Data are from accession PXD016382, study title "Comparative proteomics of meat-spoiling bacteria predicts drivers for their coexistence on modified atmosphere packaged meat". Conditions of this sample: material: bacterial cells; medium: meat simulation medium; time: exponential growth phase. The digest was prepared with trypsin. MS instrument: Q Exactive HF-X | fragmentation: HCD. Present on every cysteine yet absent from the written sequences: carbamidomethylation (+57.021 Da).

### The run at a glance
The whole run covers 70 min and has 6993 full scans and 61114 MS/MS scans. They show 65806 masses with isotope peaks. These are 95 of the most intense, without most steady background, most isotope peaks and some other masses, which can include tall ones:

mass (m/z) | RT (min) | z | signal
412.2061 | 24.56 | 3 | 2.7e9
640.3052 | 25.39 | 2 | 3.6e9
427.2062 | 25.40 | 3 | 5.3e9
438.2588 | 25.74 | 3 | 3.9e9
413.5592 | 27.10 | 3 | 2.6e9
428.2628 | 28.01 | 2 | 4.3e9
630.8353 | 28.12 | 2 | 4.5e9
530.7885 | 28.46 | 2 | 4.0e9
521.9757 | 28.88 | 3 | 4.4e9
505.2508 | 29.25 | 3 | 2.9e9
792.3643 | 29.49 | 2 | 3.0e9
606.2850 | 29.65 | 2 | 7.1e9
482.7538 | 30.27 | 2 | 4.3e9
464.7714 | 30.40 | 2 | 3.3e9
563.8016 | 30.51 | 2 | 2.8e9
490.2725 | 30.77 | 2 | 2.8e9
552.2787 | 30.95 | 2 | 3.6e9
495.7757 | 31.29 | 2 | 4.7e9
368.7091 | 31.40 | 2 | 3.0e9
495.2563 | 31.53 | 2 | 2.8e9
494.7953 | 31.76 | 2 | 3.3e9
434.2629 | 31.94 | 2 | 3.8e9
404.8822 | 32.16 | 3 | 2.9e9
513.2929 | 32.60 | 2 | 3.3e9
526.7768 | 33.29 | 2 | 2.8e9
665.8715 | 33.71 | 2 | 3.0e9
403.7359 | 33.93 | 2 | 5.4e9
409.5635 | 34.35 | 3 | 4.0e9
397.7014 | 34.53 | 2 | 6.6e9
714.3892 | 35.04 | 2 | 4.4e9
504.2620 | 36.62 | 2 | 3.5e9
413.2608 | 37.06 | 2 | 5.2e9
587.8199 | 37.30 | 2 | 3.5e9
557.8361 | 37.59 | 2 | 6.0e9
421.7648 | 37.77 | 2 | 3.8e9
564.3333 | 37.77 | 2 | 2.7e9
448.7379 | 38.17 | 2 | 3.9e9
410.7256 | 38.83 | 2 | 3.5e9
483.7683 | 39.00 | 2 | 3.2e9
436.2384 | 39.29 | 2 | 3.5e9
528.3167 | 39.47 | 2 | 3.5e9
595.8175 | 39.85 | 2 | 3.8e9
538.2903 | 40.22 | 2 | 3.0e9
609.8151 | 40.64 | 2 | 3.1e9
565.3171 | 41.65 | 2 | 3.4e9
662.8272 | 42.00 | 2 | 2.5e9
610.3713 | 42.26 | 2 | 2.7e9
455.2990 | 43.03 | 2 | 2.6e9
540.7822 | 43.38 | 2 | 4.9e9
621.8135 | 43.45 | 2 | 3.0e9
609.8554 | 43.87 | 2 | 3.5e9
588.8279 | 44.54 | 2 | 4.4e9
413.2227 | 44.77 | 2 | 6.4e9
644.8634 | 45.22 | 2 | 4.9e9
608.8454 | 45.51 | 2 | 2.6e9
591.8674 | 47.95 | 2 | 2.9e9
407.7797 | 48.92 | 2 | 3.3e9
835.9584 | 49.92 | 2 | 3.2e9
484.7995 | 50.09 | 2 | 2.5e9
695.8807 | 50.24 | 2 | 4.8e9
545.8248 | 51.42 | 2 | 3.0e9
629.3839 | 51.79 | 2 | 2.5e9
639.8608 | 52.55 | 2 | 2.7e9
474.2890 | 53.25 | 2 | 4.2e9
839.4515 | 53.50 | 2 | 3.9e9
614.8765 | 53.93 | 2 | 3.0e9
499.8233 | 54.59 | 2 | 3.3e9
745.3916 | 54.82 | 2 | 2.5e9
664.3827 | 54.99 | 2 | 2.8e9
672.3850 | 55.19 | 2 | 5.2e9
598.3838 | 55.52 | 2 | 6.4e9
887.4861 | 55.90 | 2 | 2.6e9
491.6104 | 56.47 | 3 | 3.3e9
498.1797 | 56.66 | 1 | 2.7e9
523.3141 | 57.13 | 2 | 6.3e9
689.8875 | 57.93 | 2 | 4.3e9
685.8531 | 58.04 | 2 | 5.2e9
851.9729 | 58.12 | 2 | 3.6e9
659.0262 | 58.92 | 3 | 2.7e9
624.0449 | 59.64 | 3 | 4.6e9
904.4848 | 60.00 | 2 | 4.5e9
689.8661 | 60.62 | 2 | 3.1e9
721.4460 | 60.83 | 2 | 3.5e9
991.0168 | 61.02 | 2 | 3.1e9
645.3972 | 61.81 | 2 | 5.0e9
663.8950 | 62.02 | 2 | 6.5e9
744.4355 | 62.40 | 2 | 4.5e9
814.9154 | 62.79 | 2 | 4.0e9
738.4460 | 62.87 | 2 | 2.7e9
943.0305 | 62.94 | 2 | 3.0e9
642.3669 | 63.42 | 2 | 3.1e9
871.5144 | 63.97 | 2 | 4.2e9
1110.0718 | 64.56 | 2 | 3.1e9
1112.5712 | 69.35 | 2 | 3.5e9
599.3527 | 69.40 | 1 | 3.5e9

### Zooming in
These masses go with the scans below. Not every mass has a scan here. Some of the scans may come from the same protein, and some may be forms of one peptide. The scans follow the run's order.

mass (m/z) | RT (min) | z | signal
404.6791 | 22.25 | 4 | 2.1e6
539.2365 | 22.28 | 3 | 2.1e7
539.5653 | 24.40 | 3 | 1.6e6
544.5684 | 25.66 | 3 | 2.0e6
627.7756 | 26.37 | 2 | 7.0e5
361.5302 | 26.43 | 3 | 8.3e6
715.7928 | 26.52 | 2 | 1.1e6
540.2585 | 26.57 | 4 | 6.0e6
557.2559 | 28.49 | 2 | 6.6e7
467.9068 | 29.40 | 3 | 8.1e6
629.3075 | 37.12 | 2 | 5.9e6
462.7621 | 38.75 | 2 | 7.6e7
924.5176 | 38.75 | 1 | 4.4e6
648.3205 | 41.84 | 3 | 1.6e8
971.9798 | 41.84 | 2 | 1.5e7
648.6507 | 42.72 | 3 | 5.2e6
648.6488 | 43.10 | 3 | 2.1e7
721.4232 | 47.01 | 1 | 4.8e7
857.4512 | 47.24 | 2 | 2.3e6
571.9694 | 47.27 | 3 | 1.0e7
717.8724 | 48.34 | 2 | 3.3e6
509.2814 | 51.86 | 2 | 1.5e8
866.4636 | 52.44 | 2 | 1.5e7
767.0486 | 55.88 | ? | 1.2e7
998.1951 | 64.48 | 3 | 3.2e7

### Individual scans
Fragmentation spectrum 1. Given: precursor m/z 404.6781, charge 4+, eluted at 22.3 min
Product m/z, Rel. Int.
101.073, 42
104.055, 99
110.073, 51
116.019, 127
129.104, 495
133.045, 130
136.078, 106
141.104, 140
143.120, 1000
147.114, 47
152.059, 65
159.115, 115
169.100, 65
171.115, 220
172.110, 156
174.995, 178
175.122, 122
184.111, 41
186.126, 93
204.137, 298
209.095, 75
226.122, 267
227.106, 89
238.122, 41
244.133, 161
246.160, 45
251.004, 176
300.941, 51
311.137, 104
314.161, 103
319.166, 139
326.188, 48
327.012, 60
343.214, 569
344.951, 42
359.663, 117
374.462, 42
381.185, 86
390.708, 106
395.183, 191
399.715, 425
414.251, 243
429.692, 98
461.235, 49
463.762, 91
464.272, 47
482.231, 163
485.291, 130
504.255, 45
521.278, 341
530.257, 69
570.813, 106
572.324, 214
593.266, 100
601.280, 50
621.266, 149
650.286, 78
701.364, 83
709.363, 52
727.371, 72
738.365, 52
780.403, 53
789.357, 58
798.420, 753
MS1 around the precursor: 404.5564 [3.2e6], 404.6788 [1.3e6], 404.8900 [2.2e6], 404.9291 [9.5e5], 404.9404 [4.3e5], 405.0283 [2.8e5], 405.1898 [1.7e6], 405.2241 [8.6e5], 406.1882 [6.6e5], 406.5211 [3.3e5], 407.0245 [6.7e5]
Assigned peaks: y1 +K = 147.114, y2 +G = 204.137, y3 +D = 319.166, y4 +Y = 482.231, b4 = 461.235, b5 +C = 621.266, b5^2 = 311.137, b6^2 +P = 359.663, b7 +A = 789.357, b7^2 = 395.183, y1-H2O = 129.104, y2-H2O = 186.126, y5-NH3 = 593.266, y6-NH3 = 650.286, Q immonium = 101.073, H immonium = 110.073, C(cam) immonium = 133.045, Y immonium = 136.078
ID: SHHVCPACGQYDGK 0.99
Likely interfering peptide: AVDKPESAAPAR, charge 3, m/z 404.56; its peaks: b2 = 171.115, y1 = 175.122, y2 = 246.160, y3 = 343.214, y4 = 414.251, y5 = 485.291, y6 = 572.324, y7 = 701.364, b7 = 727.371, y8 = 798.420

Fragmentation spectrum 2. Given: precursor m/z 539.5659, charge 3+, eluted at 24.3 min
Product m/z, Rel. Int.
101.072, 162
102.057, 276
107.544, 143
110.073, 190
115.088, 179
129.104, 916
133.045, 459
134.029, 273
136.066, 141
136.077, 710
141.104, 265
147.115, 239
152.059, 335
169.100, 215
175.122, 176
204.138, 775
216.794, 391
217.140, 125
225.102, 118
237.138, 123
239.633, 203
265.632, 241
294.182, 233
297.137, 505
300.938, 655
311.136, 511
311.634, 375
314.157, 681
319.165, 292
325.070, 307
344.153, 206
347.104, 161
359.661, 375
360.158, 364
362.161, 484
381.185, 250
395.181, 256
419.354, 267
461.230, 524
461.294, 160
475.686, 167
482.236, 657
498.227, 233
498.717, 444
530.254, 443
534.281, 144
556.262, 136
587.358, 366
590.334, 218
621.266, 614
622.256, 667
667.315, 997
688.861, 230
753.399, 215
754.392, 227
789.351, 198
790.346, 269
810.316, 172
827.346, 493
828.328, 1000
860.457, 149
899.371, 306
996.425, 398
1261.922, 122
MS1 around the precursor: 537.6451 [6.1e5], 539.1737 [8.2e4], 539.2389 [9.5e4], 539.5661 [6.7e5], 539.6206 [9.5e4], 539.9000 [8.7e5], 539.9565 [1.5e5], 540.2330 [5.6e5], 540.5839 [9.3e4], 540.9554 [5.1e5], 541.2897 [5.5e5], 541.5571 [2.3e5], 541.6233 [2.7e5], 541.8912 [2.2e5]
Assigned peaks: y1 +K = 147.115, y2 +G = 204.138, y3 +D = 319.165, y4 +Y = 482.236, y7 +CGQ[Deamidated] = 828.328, y8 +A = 899.371, y9 +P = 996.425, y9^2 = 498.717, b2 +SH = 225.102, b3 +H = 362.161, b4 +V = 461.230, b5 +C = 621.266, b5^2 = 311.136, b6^2 +P = 359.661, b7 +A = 789.351, b7^2 = 395.181, y1-H2O = 129.104, y5-H2O^2 = 297.137, y7-H2O = 810.316, b3-H2O = 344.153, int CGQ[Deamidated] = 347.104, H immonium = 110.073, C(cam) immonium = 133.045, Y immonium = 136.077
ID: SHHVCPACGQ[Deamidated]YDGK 0.50

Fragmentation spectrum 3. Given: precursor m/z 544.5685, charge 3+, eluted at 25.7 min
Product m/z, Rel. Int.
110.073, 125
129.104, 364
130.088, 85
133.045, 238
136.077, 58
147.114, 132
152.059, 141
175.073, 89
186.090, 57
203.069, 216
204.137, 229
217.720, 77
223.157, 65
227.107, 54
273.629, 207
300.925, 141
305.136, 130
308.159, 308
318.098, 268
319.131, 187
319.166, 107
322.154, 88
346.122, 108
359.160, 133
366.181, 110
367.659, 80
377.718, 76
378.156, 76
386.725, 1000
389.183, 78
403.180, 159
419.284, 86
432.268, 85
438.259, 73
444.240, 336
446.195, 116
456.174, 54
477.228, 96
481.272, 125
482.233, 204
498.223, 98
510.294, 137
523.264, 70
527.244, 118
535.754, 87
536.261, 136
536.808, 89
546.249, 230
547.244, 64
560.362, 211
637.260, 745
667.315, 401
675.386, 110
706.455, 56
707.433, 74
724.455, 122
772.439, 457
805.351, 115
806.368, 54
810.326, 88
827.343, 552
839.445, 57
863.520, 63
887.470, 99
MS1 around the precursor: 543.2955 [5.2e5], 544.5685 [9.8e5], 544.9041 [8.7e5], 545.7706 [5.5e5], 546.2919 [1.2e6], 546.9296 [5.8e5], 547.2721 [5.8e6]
Assigned peaks: y1 +K = 147.114, y2 +G = 204.137, y3 +D = 319.166, y4 +Y = 482.233, y6 +GQ = 667.315, y7 +C = 827.343, y9^2 +PA = 498.223, b3 +SH[Oxidation]H = 378.156, b4 +V = 477.228, b5 +C = 637.260, b5^2 = 319.131, b6^2 +P = 367.659, b7 +A = 805.351, b7^2 = 403.180, y1-H2O = 129.104, y1-NH3 = 130.088, y7-NH3 = 810.326, int CGQ = 346.122, H immonium = 110.073, C(cam) immonium = 133.045, Y immonium = 136.077
ID: SH[Oxidation]HVCPACGQYDGK 0.35 or SHH[Oxidation]VCPACGQYDGK 0.35
These differ only in where the modification sits.

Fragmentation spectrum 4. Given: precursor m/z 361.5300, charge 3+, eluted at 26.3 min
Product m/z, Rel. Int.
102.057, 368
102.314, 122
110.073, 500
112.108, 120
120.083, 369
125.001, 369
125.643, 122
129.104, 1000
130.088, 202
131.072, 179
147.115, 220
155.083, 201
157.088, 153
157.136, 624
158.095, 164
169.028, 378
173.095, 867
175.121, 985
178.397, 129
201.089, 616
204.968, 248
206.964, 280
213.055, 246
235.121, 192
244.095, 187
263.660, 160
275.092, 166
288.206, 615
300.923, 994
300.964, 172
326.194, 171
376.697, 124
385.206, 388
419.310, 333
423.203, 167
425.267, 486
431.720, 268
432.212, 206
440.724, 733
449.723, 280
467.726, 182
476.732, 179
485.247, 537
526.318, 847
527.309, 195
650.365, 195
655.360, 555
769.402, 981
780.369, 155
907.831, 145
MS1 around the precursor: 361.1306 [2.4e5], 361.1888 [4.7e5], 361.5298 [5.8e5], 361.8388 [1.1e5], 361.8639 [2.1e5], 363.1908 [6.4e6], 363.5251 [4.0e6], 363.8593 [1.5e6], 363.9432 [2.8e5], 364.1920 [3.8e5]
Assigned peaks: y1 +R = 175.121, y2 +L = 288.206, y3 +H = 425.267, y4 +T = 526.318, y4^2 = 263.660, y5 +E = 655.360, y6 +N = 769.402, y6^2 = 385.206, y7^2 +E = 449.723, y8^2 +A = 485.247, y1-NH3 = 158.095, y6-NH3^2 = 376.697, y7-H2O^2 = 440.724, y8-NH3^2 = 476.732, a2 = 157.136, int AE-CO = 173.095, int AE = 201.089, int EN = 244.095, E immonium = 102.057, H immonium = 110.073
ID: IAENETHLR 0.99

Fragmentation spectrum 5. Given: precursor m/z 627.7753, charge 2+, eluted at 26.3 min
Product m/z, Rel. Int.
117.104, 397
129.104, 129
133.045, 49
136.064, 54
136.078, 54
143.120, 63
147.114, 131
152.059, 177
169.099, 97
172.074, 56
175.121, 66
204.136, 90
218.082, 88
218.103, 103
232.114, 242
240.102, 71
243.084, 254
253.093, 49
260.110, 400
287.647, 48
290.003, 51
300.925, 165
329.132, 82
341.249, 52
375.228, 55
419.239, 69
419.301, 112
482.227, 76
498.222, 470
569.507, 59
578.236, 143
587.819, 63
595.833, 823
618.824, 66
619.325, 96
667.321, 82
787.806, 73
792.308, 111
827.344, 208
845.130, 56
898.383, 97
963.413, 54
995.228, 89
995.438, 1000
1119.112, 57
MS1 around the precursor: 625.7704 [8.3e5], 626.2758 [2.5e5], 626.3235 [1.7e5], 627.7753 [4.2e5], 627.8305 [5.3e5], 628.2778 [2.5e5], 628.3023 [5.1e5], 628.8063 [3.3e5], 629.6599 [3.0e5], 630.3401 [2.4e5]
Compared with scan 1, this peptide measures about 361.15 Da lighter. Shared peaks include that scan's y1, y2 and y4.
Assigned peaks: y1 +K = 147.114, y2 +G = 204.136, y4 +YD = 482.227, y7 +CGQ = 827.344, y8 +A = 898.383, y9 +P = 995.438, y9^2 = 498.222, y10^2 +C = 578.236, b2 +VC = 260.110, y1-H2O = 129.104, a2 = 232.114, int PA = 169.099, int CPA = 329.132, C(cam) immonium = 133.045, Y immonium = 136.078
ID: VCPACGQYDGK 0.99

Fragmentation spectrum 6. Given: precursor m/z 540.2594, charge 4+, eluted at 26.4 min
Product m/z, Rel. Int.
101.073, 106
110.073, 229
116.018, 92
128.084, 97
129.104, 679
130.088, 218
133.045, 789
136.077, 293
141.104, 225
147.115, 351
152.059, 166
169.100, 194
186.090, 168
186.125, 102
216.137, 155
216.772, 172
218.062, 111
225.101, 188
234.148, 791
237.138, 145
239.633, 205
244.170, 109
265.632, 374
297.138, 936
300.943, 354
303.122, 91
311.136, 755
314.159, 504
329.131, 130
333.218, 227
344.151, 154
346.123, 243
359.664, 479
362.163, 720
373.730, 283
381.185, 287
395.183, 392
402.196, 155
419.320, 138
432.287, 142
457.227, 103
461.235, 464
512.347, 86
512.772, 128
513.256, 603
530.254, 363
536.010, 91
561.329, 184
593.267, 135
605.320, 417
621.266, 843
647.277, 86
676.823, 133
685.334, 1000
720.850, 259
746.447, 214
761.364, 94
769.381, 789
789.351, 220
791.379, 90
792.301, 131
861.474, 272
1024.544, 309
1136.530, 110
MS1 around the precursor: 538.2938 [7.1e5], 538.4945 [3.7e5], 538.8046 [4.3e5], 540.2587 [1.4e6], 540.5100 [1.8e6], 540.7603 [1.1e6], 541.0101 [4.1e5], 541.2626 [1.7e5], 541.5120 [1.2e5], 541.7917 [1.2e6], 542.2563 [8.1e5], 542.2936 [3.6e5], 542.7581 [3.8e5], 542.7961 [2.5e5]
Relative to scan 1, this peptide measures about 542.33 Da heavier. Recurring here: that scan's b4, b5, b5^2, b6^2, b7, b7^2 and y1. Moved by the same mass: that scan's y2 to 746.447 (y7 here), y3 to 861.474 (y8 here), y4 to 1024.544 (y9 here).
Assigned peaks: y1 +K = 147.115, y2 +S = 234.148, y3 +V = 333.218, y4 +V = 432.287, y5 +E = 561.329, y7 +GK = 746.447, y7^2 = 373.730, y8 +D = 861.474, y9 +Y = 1024.544, y9^2 = 512.772, y11^2 +GQ = 605.320, y12^2 +C = 685.334, y12^3 = 457.227, y13^2 +A = 720.850, y14^2 +P = 769.381, y14^3 = 513.256, b2 +SH = 225.101, b3 +H = 362.163, b4 +V = 461.235, b5 +C = 621.266, b5^2 = 311.136, b6^2 +P = 359.664, b7 +A = 789.351, b7^2 = 395.183, y1-H2O = 129.104, y1-NH3 = 130.088, y2-H2O = 216.137, y12-NH3^2 = 676.823, b3-H2O = 344.151, a5 = 593.267, a7 = 761.364, int PA-CO = 141.104, int PA = 169.100, int GQ = 186.090, int GK = 186.125, int CG = 218.062, int HV = 237.138, int CPA = 329.131, int CGQ = 346.123, Q immonium = 101.073, H immonium = 110.073, C(cam) immonium = 133.045, Y immonium = 136.077
ID: SHHVCPACGQYDGKEVVSK 0.99

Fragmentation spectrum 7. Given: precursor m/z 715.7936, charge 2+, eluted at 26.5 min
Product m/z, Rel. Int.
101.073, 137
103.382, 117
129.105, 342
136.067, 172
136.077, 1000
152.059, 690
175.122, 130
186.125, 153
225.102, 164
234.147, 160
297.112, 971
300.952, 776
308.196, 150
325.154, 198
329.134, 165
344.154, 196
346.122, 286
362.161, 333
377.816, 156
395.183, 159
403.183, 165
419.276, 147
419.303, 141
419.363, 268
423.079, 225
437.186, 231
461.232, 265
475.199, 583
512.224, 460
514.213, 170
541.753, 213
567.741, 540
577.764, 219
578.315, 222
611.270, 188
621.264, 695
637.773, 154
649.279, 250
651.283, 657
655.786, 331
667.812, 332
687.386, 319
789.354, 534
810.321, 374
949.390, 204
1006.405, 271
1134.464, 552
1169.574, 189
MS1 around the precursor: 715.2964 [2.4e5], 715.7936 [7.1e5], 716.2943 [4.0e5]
Relative to scan 1, this peptide measures about 185.11 Da lighter. The peaks in common include that scan's b4, b5, b7 and b7^2. Moved by the same mass: that scan's y4 to 297.112 (y2 here).
Assigned peaks: y2 +YD = 297.112, y7 = 810.321, b2 +SH = 225.102, b3 +H = 362.161, b4 +V = 461.232, b5 +C = 621.264, b7 +PA = 789.354, b7^2 = 395.183, b8 +C = 949.390, b8^2 = 475.199, b9 +G = 1006.405, b10 +Q = 1134.464, b10^2 = 567.741, b11^2 +Y = 649.279, b3-H2O = 344.154, int CPA = 329.134, int CGQ = 346.122, int PACGQ = 514.213, Q immonium = 101.073, Y immonium = 136.077
ID: SHHVCPACGQYD 0.99

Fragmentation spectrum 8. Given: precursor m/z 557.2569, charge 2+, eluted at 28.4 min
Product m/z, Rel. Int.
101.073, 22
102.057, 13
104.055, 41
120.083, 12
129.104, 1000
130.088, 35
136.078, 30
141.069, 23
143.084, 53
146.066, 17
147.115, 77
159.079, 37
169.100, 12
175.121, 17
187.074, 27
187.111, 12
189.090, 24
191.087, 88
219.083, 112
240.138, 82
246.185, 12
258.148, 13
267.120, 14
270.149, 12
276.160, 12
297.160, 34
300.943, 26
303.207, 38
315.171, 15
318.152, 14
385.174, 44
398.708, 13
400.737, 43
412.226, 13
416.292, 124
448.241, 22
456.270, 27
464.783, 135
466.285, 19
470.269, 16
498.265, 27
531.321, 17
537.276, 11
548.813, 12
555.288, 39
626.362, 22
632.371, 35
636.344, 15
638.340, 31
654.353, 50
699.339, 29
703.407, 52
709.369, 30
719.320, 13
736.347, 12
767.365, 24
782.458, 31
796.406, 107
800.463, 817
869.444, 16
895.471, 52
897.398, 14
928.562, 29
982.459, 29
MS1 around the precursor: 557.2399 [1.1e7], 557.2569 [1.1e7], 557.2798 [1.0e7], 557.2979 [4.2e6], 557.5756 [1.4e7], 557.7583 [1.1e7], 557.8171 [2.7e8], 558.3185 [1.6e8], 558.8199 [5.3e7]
Assigned peaks: y1 +K = 147.115, y2 +E = 276.160, y6 = 767.365, y8 +SQ = 982.459, b2 +MS = 219.083, y1-H2O = 129.104, y1-NH3 = 130.088, y2-H2O = 258.148, a2 = 191.087, Q immonium = 101.073, E immonium = 102.057, M immonium = 104.055, F immonium = 120.083
ID: MSQNETFEK 0.90
Likely interfering peptide: GEKPATDLGVK, charge 2, m/z 557.82; its peaks: b2 = 187.074, y2 = 246.185, y3 = 303.207, b3 = 315.171, b4 = 412.226, y4 = 416.292, y5 = 531.321, y6 = 632.371, b7 = 699.339, y7 = 703.407, y8 = 800.463, b9 = 869.444, y9 = 928.562

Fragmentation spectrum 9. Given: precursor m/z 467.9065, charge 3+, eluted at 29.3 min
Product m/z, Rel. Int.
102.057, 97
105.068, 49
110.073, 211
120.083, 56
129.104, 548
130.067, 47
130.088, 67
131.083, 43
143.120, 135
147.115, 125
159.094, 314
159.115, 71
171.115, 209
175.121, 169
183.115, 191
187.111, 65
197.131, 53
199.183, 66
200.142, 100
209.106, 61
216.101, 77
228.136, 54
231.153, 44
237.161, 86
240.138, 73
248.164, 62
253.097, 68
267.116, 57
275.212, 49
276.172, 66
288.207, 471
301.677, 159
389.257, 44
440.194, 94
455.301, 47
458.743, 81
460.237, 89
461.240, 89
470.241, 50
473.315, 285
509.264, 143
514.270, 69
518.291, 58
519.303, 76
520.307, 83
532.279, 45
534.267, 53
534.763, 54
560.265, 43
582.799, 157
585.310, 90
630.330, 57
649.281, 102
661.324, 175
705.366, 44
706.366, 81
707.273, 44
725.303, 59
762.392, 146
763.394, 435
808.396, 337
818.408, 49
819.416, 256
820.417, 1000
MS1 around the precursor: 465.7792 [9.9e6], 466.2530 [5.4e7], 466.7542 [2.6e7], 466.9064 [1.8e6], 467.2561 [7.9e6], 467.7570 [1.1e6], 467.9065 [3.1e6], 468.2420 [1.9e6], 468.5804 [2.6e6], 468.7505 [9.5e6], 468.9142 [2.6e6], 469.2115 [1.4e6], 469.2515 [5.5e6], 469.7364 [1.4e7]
Assigned peaks: y1 +K = 147.115, y2 +K = 275.212, y4 +PT = 473.315, y4^2 = 237.161, y1-NH3 = 130.088, y4-H2O = 455.301, b6-H2O = 725.303, a1 = 102.057, H immonium = 110.073, W immonium = 159.094
ID: EM[Oxidation]HEVTWPTKK 0.90

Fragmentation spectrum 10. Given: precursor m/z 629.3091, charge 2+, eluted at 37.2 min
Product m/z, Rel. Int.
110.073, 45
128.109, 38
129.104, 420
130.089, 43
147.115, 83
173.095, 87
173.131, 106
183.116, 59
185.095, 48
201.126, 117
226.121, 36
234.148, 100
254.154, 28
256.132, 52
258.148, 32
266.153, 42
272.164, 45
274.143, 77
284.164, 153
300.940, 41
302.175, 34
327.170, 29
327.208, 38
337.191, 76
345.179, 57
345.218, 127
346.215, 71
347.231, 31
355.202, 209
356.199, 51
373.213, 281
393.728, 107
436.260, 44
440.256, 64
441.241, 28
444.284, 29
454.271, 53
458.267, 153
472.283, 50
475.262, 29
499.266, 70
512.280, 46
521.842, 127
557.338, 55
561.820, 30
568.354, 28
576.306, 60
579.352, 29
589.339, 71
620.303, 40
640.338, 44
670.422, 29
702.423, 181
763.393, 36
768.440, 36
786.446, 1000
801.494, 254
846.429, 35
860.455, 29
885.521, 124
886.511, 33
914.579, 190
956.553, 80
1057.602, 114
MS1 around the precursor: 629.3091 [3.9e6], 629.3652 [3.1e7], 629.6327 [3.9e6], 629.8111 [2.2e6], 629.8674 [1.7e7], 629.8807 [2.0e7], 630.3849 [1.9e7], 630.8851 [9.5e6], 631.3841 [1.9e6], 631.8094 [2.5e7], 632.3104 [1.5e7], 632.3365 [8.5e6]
Assigned peaks: y1 +K = 147.115, y3 +PT = 345.218, y7 = 860.455, y8^2 +H = 499.266, y1-NH3 = 130.089, y3-H2O = 327.208, precursor-H2O^2 = 620.303, H immonium = 110.073
ID: EMHEVTWPTK 0.90

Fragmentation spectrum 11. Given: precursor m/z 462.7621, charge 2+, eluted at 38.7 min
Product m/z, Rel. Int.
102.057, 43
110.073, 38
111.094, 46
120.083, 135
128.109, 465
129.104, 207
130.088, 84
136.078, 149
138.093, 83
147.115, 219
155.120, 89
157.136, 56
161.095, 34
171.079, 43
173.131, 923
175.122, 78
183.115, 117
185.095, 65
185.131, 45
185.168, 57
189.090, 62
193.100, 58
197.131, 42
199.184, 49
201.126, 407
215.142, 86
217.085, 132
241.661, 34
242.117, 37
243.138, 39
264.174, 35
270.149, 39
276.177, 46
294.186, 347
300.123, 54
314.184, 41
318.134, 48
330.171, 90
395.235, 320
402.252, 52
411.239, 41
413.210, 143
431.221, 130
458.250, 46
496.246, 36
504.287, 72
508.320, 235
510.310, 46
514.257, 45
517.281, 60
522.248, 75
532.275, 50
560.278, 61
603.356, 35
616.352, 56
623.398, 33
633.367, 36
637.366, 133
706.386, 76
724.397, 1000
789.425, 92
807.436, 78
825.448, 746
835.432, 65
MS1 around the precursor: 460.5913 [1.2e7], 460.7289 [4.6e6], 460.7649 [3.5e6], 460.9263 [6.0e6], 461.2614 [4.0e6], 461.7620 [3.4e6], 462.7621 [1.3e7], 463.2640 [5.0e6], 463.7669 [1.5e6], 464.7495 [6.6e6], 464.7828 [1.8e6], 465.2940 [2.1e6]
Assigned peaks: y1 +K = 147.115, y2 +F = 294.186, y3 +T = 395.235, y4 +L = 508.320, y5 +E = 637.366, y6 +S = 724.397, y7 +T = 825.448, b2 +VT = 201.126, y1-H2O = 129.104, y1-NH3 = 130.088, y2-H2O = 276.177, y6-H2O = 706.386, y7-H2O = 807.436, b2-H2O = 183.115, b3-H2O = 270.149, a2 = 173.131, int TS-CO = 161.095, int TS-H2O = 171.079, int TS = 189.090, int LT-H2O = 197.131, int LT = 215.142, int SE = 217.085, int EL = 243.138, int TSE-H2O = 300.123, int TSE = 318.134, int SEL = 330.171, int TSEL = 431.221, E immonium = 102.057, F immonium = 120.083
ID: VTSELTFK 0.99
Likely interfering peptide: KANPVILEPMM[Oxidation]K, charge 3, m/z 462.93; its peaks: b3 = 314.184, b4 = 411.239, b5 = 510.310, y4 = 522.248, b6 = 623.398

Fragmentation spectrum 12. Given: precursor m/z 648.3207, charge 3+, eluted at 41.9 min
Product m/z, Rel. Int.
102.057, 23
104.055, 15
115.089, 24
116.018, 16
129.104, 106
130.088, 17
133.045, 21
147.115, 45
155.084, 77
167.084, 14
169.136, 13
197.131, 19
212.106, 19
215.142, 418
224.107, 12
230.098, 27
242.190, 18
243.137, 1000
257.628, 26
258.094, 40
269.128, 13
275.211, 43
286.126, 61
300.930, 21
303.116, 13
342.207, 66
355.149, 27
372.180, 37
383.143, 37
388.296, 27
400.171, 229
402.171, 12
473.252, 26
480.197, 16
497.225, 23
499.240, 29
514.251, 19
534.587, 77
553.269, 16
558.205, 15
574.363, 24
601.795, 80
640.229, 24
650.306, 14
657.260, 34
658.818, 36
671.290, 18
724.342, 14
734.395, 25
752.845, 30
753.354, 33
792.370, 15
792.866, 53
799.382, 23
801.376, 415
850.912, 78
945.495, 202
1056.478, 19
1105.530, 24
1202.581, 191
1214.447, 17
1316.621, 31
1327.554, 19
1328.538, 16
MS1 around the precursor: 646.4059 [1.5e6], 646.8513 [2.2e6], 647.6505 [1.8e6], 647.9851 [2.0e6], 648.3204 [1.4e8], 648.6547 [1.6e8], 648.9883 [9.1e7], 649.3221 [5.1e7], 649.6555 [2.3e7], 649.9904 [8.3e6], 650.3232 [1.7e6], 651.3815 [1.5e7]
Assigned peaks: y1 +K = 147.115, y2 +K = 275.211, y3 +L = 388.296, y5 +GE = 574.363, y6 +C = 734.395, y8 +PN = 945.495, y8^2 = 473.252, y9 +C = 1105.530, y9^2 = 553.269, y10 +P = 1202.581, y10^2 = 601.795, y11 +N = 1316.621, y11^2 = 658.818, y12^2 +M = 724.342, y13^2 +G = 752.845, y14^2 +P = 801.376, y14^3 = 534.587, y15^2 +V = 850.912, b2 +LE = 243.137, b3 +V = 342.207, y1-H2O = 129.104, y1-NH3 = 130.088, y11-NH3^2 = 650.306, y14-H2O^2 = 792.370, y14-NH3^2 = 792.866, a2 = 215.142, int PG = 155.084, int VP-CO = 169.136, int VP = 197.131, int NP = 212.106, int PC-CO = 230.098, int LK = 242.190, int PC = 258.094, int PGM = 286.126, int GMN = 303.116, int PCP = 355.149, int PGMN = 400.171, int PGMNP = 497.225, int PNCGE = 558.205, int PGMNPC = 657.260, int PNCGEL = 671.290, E immonium = 102.057, M immonium = 104.055, C(cam) immonium = 133.045
ID: LEVPGMNPCPNCGELKK 0.99

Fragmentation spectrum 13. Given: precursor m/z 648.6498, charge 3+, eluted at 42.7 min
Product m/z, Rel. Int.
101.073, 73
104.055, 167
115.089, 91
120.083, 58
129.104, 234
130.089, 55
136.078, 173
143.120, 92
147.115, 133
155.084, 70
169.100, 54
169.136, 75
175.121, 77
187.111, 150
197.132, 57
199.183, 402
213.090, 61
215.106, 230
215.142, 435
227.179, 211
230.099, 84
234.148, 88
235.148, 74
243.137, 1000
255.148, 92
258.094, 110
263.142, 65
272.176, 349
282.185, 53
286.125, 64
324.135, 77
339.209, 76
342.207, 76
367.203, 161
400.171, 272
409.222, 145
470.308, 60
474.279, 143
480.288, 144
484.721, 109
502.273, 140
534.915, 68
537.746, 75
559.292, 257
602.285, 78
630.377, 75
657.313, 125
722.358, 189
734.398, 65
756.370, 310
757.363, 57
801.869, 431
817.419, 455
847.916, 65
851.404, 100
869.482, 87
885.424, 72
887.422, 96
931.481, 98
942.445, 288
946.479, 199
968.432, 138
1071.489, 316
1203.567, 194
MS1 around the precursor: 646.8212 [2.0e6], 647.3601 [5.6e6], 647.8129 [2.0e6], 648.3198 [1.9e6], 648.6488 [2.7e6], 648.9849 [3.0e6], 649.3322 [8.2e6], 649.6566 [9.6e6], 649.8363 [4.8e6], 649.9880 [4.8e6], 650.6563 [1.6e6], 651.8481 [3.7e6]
Compared with scan 12, this peptide measures about 0.99 Da heavier. Recurring here: that scan's b2, b3, y1 and y6. Moved by the same mass, divided by the ion's charge: that scan's y8 to 946.479, y10 to 1203.567, y10^2 to 602.285, y14^2 to 801.869, y14^3 to 534.915.
Assigned peaks: y1 +K = 147.115, y6 = 734.398, y8 +PN[Deamidated] = 946.479, y10 +PC = 1203.567, y10^2 = 602.285, y14^2 = 801.869, y14^3 = 534.915, y15^2 +V = 851.404, b2 +LE = 243.137, b3 +V = 342.207, y1-H2O = 129.104, y1-NH3 = 130.089, a2 = 215.142, int PGM = 286.125, int PGMN = 400.171, M immonium = 104.055
ID: LEVPGMNPCPN[Deamidated]CGELKK 0.85

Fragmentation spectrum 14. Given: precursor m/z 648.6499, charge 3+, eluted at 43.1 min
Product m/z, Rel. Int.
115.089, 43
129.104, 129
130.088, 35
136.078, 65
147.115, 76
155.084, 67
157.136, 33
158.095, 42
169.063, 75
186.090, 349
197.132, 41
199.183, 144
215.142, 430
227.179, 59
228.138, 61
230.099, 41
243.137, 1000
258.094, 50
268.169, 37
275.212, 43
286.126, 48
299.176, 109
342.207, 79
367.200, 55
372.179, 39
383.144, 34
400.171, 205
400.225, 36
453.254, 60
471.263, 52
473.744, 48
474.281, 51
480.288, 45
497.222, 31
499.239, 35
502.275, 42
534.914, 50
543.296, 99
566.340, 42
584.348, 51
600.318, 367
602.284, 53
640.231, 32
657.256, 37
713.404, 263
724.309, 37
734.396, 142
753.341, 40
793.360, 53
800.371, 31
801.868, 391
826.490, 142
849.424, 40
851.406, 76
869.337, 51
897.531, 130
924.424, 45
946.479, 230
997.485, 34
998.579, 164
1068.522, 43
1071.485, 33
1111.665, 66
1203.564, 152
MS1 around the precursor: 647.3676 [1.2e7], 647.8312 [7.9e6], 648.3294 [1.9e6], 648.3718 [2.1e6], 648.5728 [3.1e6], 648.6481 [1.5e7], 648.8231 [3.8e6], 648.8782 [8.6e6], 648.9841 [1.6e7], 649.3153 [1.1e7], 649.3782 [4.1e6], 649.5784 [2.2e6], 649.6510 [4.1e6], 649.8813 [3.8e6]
The same precursor as scan 13 and at about the same time. Recurring here: scan 13's y1, y6, y8, y10, y10^2, y14^2, y14^3 and y15^2.
Assigned peaks: y1 +K = 147.115, y2 +K = 275.212, y6 = 734.396, y7 +N[Deamidated] = 849.424, y8 +P = 946.479, y8^2 = 473.744, y10 +PC = 1203.564, y10^2 = 602.284, y13^2 +GMN = 753.341, y14^2 +P = 801.868, y14^3 = 534.914, y15^2 +V = 851.406, b2 +LE = 243.137, b3 +V = 342.207, y1-H2O = 129.104, y1-NH3 = 130.088, y14-NH3^2 = 793.360, a2 = 215.142, int PG = 155.084, int VP = 197.132, int PC-CO = 230.099, int PC = 258.094, int PGM = 286.126, int PGMN = 400.171, int PGMNP = 497.222, int PGMNPC = 657.256
ID: LEVPGMNPCPN[Deamidated]CGELKK 0.99

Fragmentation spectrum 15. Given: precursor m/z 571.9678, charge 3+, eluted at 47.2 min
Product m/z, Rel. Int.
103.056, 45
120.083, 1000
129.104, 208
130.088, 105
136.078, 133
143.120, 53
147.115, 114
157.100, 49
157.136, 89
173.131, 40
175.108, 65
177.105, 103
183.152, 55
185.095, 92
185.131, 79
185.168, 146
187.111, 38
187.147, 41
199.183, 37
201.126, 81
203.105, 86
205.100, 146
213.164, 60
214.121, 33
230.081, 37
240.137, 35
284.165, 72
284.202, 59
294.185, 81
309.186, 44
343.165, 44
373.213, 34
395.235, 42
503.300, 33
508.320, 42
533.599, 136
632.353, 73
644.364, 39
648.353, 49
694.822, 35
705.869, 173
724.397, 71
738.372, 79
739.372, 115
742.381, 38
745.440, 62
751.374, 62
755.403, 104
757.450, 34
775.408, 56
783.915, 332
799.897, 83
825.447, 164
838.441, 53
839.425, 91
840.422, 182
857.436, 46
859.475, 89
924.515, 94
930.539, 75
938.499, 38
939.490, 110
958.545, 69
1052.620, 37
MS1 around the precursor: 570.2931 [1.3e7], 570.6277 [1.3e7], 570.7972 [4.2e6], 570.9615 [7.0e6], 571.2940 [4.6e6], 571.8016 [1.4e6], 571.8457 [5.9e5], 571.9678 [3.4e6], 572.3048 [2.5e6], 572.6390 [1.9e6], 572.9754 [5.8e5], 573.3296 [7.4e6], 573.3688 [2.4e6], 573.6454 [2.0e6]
Compared with scan 11, this peptide measures about 789.37 Da heavier. Recurring here: that scan's y1, y2, y3, y4, y6 and y7.
Assigned peaks: y1 +K = 147.115, y2 +F = 294.185, y3 +T = 395.235, y4 +L = 508.320, y6 +SE = 724.397, y7 +T = 825.447, y8 +V = 924.515, y9 +K = 1052.620, y11^2 +NE = 648.353, y12^2 +D = 705.869, y13^2 +V = 755.403, y14^2 +G = 783.915, b2 +FG = 205.100, y1-H2O = 129.104, y1-NH3 = 130.088, y14-NH3^2 = 775.408, a2 = 177.105, int GV = 157.100, int VT-CO = 173.131, int VT = 201.126, int DN = 230.081, F immonium = 120.083
ID: FGVDNEKVTSELTFK 0.99

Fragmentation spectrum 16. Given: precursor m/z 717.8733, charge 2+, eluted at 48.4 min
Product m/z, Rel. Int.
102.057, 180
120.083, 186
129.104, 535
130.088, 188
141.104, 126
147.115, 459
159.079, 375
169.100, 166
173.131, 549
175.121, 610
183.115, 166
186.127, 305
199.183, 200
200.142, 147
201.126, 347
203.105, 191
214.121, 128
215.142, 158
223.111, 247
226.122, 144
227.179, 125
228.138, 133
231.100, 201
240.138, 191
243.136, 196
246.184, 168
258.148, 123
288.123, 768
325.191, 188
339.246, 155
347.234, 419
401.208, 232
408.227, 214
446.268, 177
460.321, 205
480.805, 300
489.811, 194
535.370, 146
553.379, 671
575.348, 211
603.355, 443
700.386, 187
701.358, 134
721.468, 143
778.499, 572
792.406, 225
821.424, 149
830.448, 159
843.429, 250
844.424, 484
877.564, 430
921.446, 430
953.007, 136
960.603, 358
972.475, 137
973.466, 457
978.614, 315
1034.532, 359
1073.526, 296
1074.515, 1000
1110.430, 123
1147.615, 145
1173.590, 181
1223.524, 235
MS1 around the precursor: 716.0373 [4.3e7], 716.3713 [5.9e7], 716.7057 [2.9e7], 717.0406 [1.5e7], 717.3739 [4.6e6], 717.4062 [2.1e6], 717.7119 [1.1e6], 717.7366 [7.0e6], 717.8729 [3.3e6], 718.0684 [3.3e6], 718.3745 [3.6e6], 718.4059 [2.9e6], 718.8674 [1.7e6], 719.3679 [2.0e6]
Assigned peaks: y1 +K = 147.115, y4 +GLE = 446.268, y7 +NTM = 792.406, y8 +E = 921.446, y9 +L = 1034.532, y10 +L = 1147.615, b2 +TG = 159.079, b3 +E = 288.123, b4 +L = 401.208, y1-H2O = 129.104, y1-NH3 = 130.088, y2-H2O = 258.148, E immonium = 102.057
ID: TGELLENTMGLEK 0.99

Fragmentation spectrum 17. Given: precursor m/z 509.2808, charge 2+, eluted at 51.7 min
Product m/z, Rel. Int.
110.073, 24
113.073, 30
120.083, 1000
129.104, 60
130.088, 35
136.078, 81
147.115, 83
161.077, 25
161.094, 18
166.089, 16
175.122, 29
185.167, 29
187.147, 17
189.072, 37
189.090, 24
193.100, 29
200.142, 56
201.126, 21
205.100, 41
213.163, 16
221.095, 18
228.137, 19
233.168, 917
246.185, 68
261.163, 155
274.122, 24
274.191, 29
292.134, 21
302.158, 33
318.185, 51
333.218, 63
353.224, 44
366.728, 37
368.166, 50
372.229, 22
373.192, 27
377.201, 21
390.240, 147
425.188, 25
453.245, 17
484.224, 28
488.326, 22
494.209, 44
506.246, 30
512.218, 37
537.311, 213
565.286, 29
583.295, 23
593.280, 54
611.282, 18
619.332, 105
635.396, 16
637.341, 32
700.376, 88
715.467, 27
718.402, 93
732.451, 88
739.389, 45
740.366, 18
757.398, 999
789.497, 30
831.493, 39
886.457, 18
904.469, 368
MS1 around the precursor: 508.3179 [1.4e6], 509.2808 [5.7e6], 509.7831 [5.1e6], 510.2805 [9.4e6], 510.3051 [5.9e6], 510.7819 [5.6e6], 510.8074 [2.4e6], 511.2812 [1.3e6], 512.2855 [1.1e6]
Assigned peaks: y1 +K = 147.115, y2 +V = 246.185, y3 +S = 333.218, y4 +G = 390.240, y5 +F = 537.311, y6 +Y = 700.376, y7 +G = 757.398, y8 +F = 904.469, b2 +LF = 261.163, b3 +G = 318.185, y1-H2O = 129.104, y1-NH3 = 130.088, y4-H2O = 372.229, y7-H2O = 739.389, y7-NH3 = 740.366, y8-H2O = 886.457, a2 = 233.168, int GY-CO = 193.100, int FG = 205.100, int GY = 221.095, int FGS-H2O = 274.122, int FGS = 292.134, int FGY = 368.166, int GYFG = 425.188, F immonium = 120.083, Y immonium = 136.078
ID: LFGYFGSVK 0.99
Likely interfering peptide: GMIVLEAMR, charge 2, m/z 510.28; its peaks: y1 = 175.122, b2 = 189.072, b3 = 302.158, y3 = 377.201, y4 = 506.246, y5 = 619.332, y6 = 718.402, y7 = 831.493

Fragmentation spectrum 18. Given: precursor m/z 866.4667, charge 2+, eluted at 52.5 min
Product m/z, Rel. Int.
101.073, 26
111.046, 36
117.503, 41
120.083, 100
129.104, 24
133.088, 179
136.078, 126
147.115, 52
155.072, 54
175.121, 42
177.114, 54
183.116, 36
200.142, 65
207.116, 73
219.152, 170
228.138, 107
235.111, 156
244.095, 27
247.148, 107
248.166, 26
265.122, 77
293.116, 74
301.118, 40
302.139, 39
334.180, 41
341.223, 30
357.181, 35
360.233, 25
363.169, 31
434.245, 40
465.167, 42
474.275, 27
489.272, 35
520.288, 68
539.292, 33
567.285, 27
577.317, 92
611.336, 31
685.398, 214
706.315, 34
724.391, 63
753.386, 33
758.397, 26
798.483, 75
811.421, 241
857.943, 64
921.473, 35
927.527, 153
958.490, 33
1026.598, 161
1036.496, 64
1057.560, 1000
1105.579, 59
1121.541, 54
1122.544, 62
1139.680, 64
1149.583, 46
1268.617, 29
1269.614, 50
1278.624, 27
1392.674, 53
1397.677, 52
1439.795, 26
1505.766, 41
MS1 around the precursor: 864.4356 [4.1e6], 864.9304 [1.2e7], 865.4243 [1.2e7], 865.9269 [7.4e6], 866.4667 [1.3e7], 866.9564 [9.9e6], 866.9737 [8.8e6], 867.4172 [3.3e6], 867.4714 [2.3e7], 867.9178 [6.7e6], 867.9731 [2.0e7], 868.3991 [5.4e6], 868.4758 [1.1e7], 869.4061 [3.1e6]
Assigned peaks: no assignments
ID: none found

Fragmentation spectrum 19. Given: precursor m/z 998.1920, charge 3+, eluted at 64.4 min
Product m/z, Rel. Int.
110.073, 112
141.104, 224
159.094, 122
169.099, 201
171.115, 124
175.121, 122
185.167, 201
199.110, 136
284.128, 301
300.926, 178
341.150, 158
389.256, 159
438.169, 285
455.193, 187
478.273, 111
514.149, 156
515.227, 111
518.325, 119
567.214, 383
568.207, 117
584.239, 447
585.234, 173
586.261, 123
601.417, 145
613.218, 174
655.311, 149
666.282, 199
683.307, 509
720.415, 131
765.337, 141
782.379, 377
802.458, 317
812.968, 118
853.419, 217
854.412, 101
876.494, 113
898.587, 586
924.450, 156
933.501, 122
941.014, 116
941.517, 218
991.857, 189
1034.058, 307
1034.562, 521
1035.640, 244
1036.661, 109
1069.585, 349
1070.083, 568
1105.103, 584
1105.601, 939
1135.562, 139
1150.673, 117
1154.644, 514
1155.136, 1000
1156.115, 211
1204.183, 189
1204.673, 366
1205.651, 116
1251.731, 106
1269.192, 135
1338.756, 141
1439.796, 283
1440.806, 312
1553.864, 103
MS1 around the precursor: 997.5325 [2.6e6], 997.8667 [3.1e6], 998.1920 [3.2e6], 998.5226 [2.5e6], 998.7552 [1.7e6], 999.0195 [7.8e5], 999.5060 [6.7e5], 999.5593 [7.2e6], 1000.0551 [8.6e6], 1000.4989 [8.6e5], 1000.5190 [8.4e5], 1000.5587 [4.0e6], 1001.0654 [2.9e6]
Assigned peaks: no assignments
ID: unassigned

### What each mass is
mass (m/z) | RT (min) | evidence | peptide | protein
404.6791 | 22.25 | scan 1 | SHHVCPACGQYDGK | rpmF
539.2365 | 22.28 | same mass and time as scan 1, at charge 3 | SHHVCPACGQYDGK | rpmF
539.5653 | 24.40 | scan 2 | SHHVCPACGQ[Deamidated]YDGK (only a guess) | rpmF, if the peptide is right
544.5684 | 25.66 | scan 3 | SH[Oxidation]HVCPACGQYDGK (only a guess) | rpmF, if the peptide is right
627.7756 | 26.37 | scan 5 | VCPACGQYDGK | rpmF
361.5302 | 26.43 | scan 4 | IAENETHLR | Ring-cleaving dioxygenase (A0AAW8R5U6)
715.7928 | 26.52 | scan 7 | SHHVCPACGQYD | rpmF
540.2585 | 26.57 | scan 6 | SHHVCPACGQYDGKEVVSK | rpmF
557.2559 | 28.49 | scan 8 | MSQNETFEK | acpP
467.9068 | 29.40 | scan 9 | EM[Oxidation]HEVTWPTKK | secE
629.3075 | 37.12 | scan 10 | EMHEVTWPTK | secE
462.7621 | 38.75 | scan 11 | VTSELTFK | acpP
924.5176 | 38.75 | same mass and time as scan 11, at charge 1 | VTSELTFK | acpP
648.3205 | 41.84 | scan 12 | LEVPGMNPCPNCGELKK | rpmF
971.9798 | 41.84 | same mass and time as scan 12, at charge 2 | LEVPGMNPCPNCGELKK | rpmF
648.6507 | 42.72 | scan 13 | LEVPGMNPCPN[Deamidated]CGELKK | rpmF
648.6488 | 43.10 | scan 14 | LEVPGMNPCPN[Deamidated]CGELKK | rpmF
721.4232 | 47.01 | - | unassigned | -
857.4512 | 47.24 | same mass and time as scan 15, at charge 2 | FGVDNEKVTSELTFK | acpP
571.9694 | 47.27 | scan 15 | FGVDNEKVTSELTFK | acpP
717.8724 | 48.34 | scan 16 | TGELLENTMGLEK | Ring-cleaving dioxygenase (A0AAW8R5U6)
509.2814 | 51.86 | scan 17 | LFGYFGSVK | secE
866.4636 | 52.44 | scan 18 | unassigned | -
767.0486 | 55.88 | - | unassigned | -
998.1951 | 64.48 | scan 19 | unassigned | -

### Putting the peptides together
- Scans 1, 5, 6, 7, 12, 13 and 14: 5 peptides of Large ribosomal subunit protein bL32 (rpmF, A0A2R8A1C0). These scans cover residues 22-57 of its 59 residues. Scans 2 and 3 may belong here too.
- Scans 4 and 16: 2 peptides of Ring-cleaving dioxygenase (MX635_01410, A0AAW8R5U6). These scans cover residues 165-186 of its 315 residues.
- Scans 8, 11 and 15: 3 peptides of Acyl carrier protein (acpP, A0A2R8A193). These scans cover residues 1-9 and 18-32 of its 80 residues.
- Scans 9, 10 and 17: 3 peptides of Protein translocase subunit SecE (secE, A0AAW8RE64). These scans cover residues 4-12 and 14-24 of its 61 residues.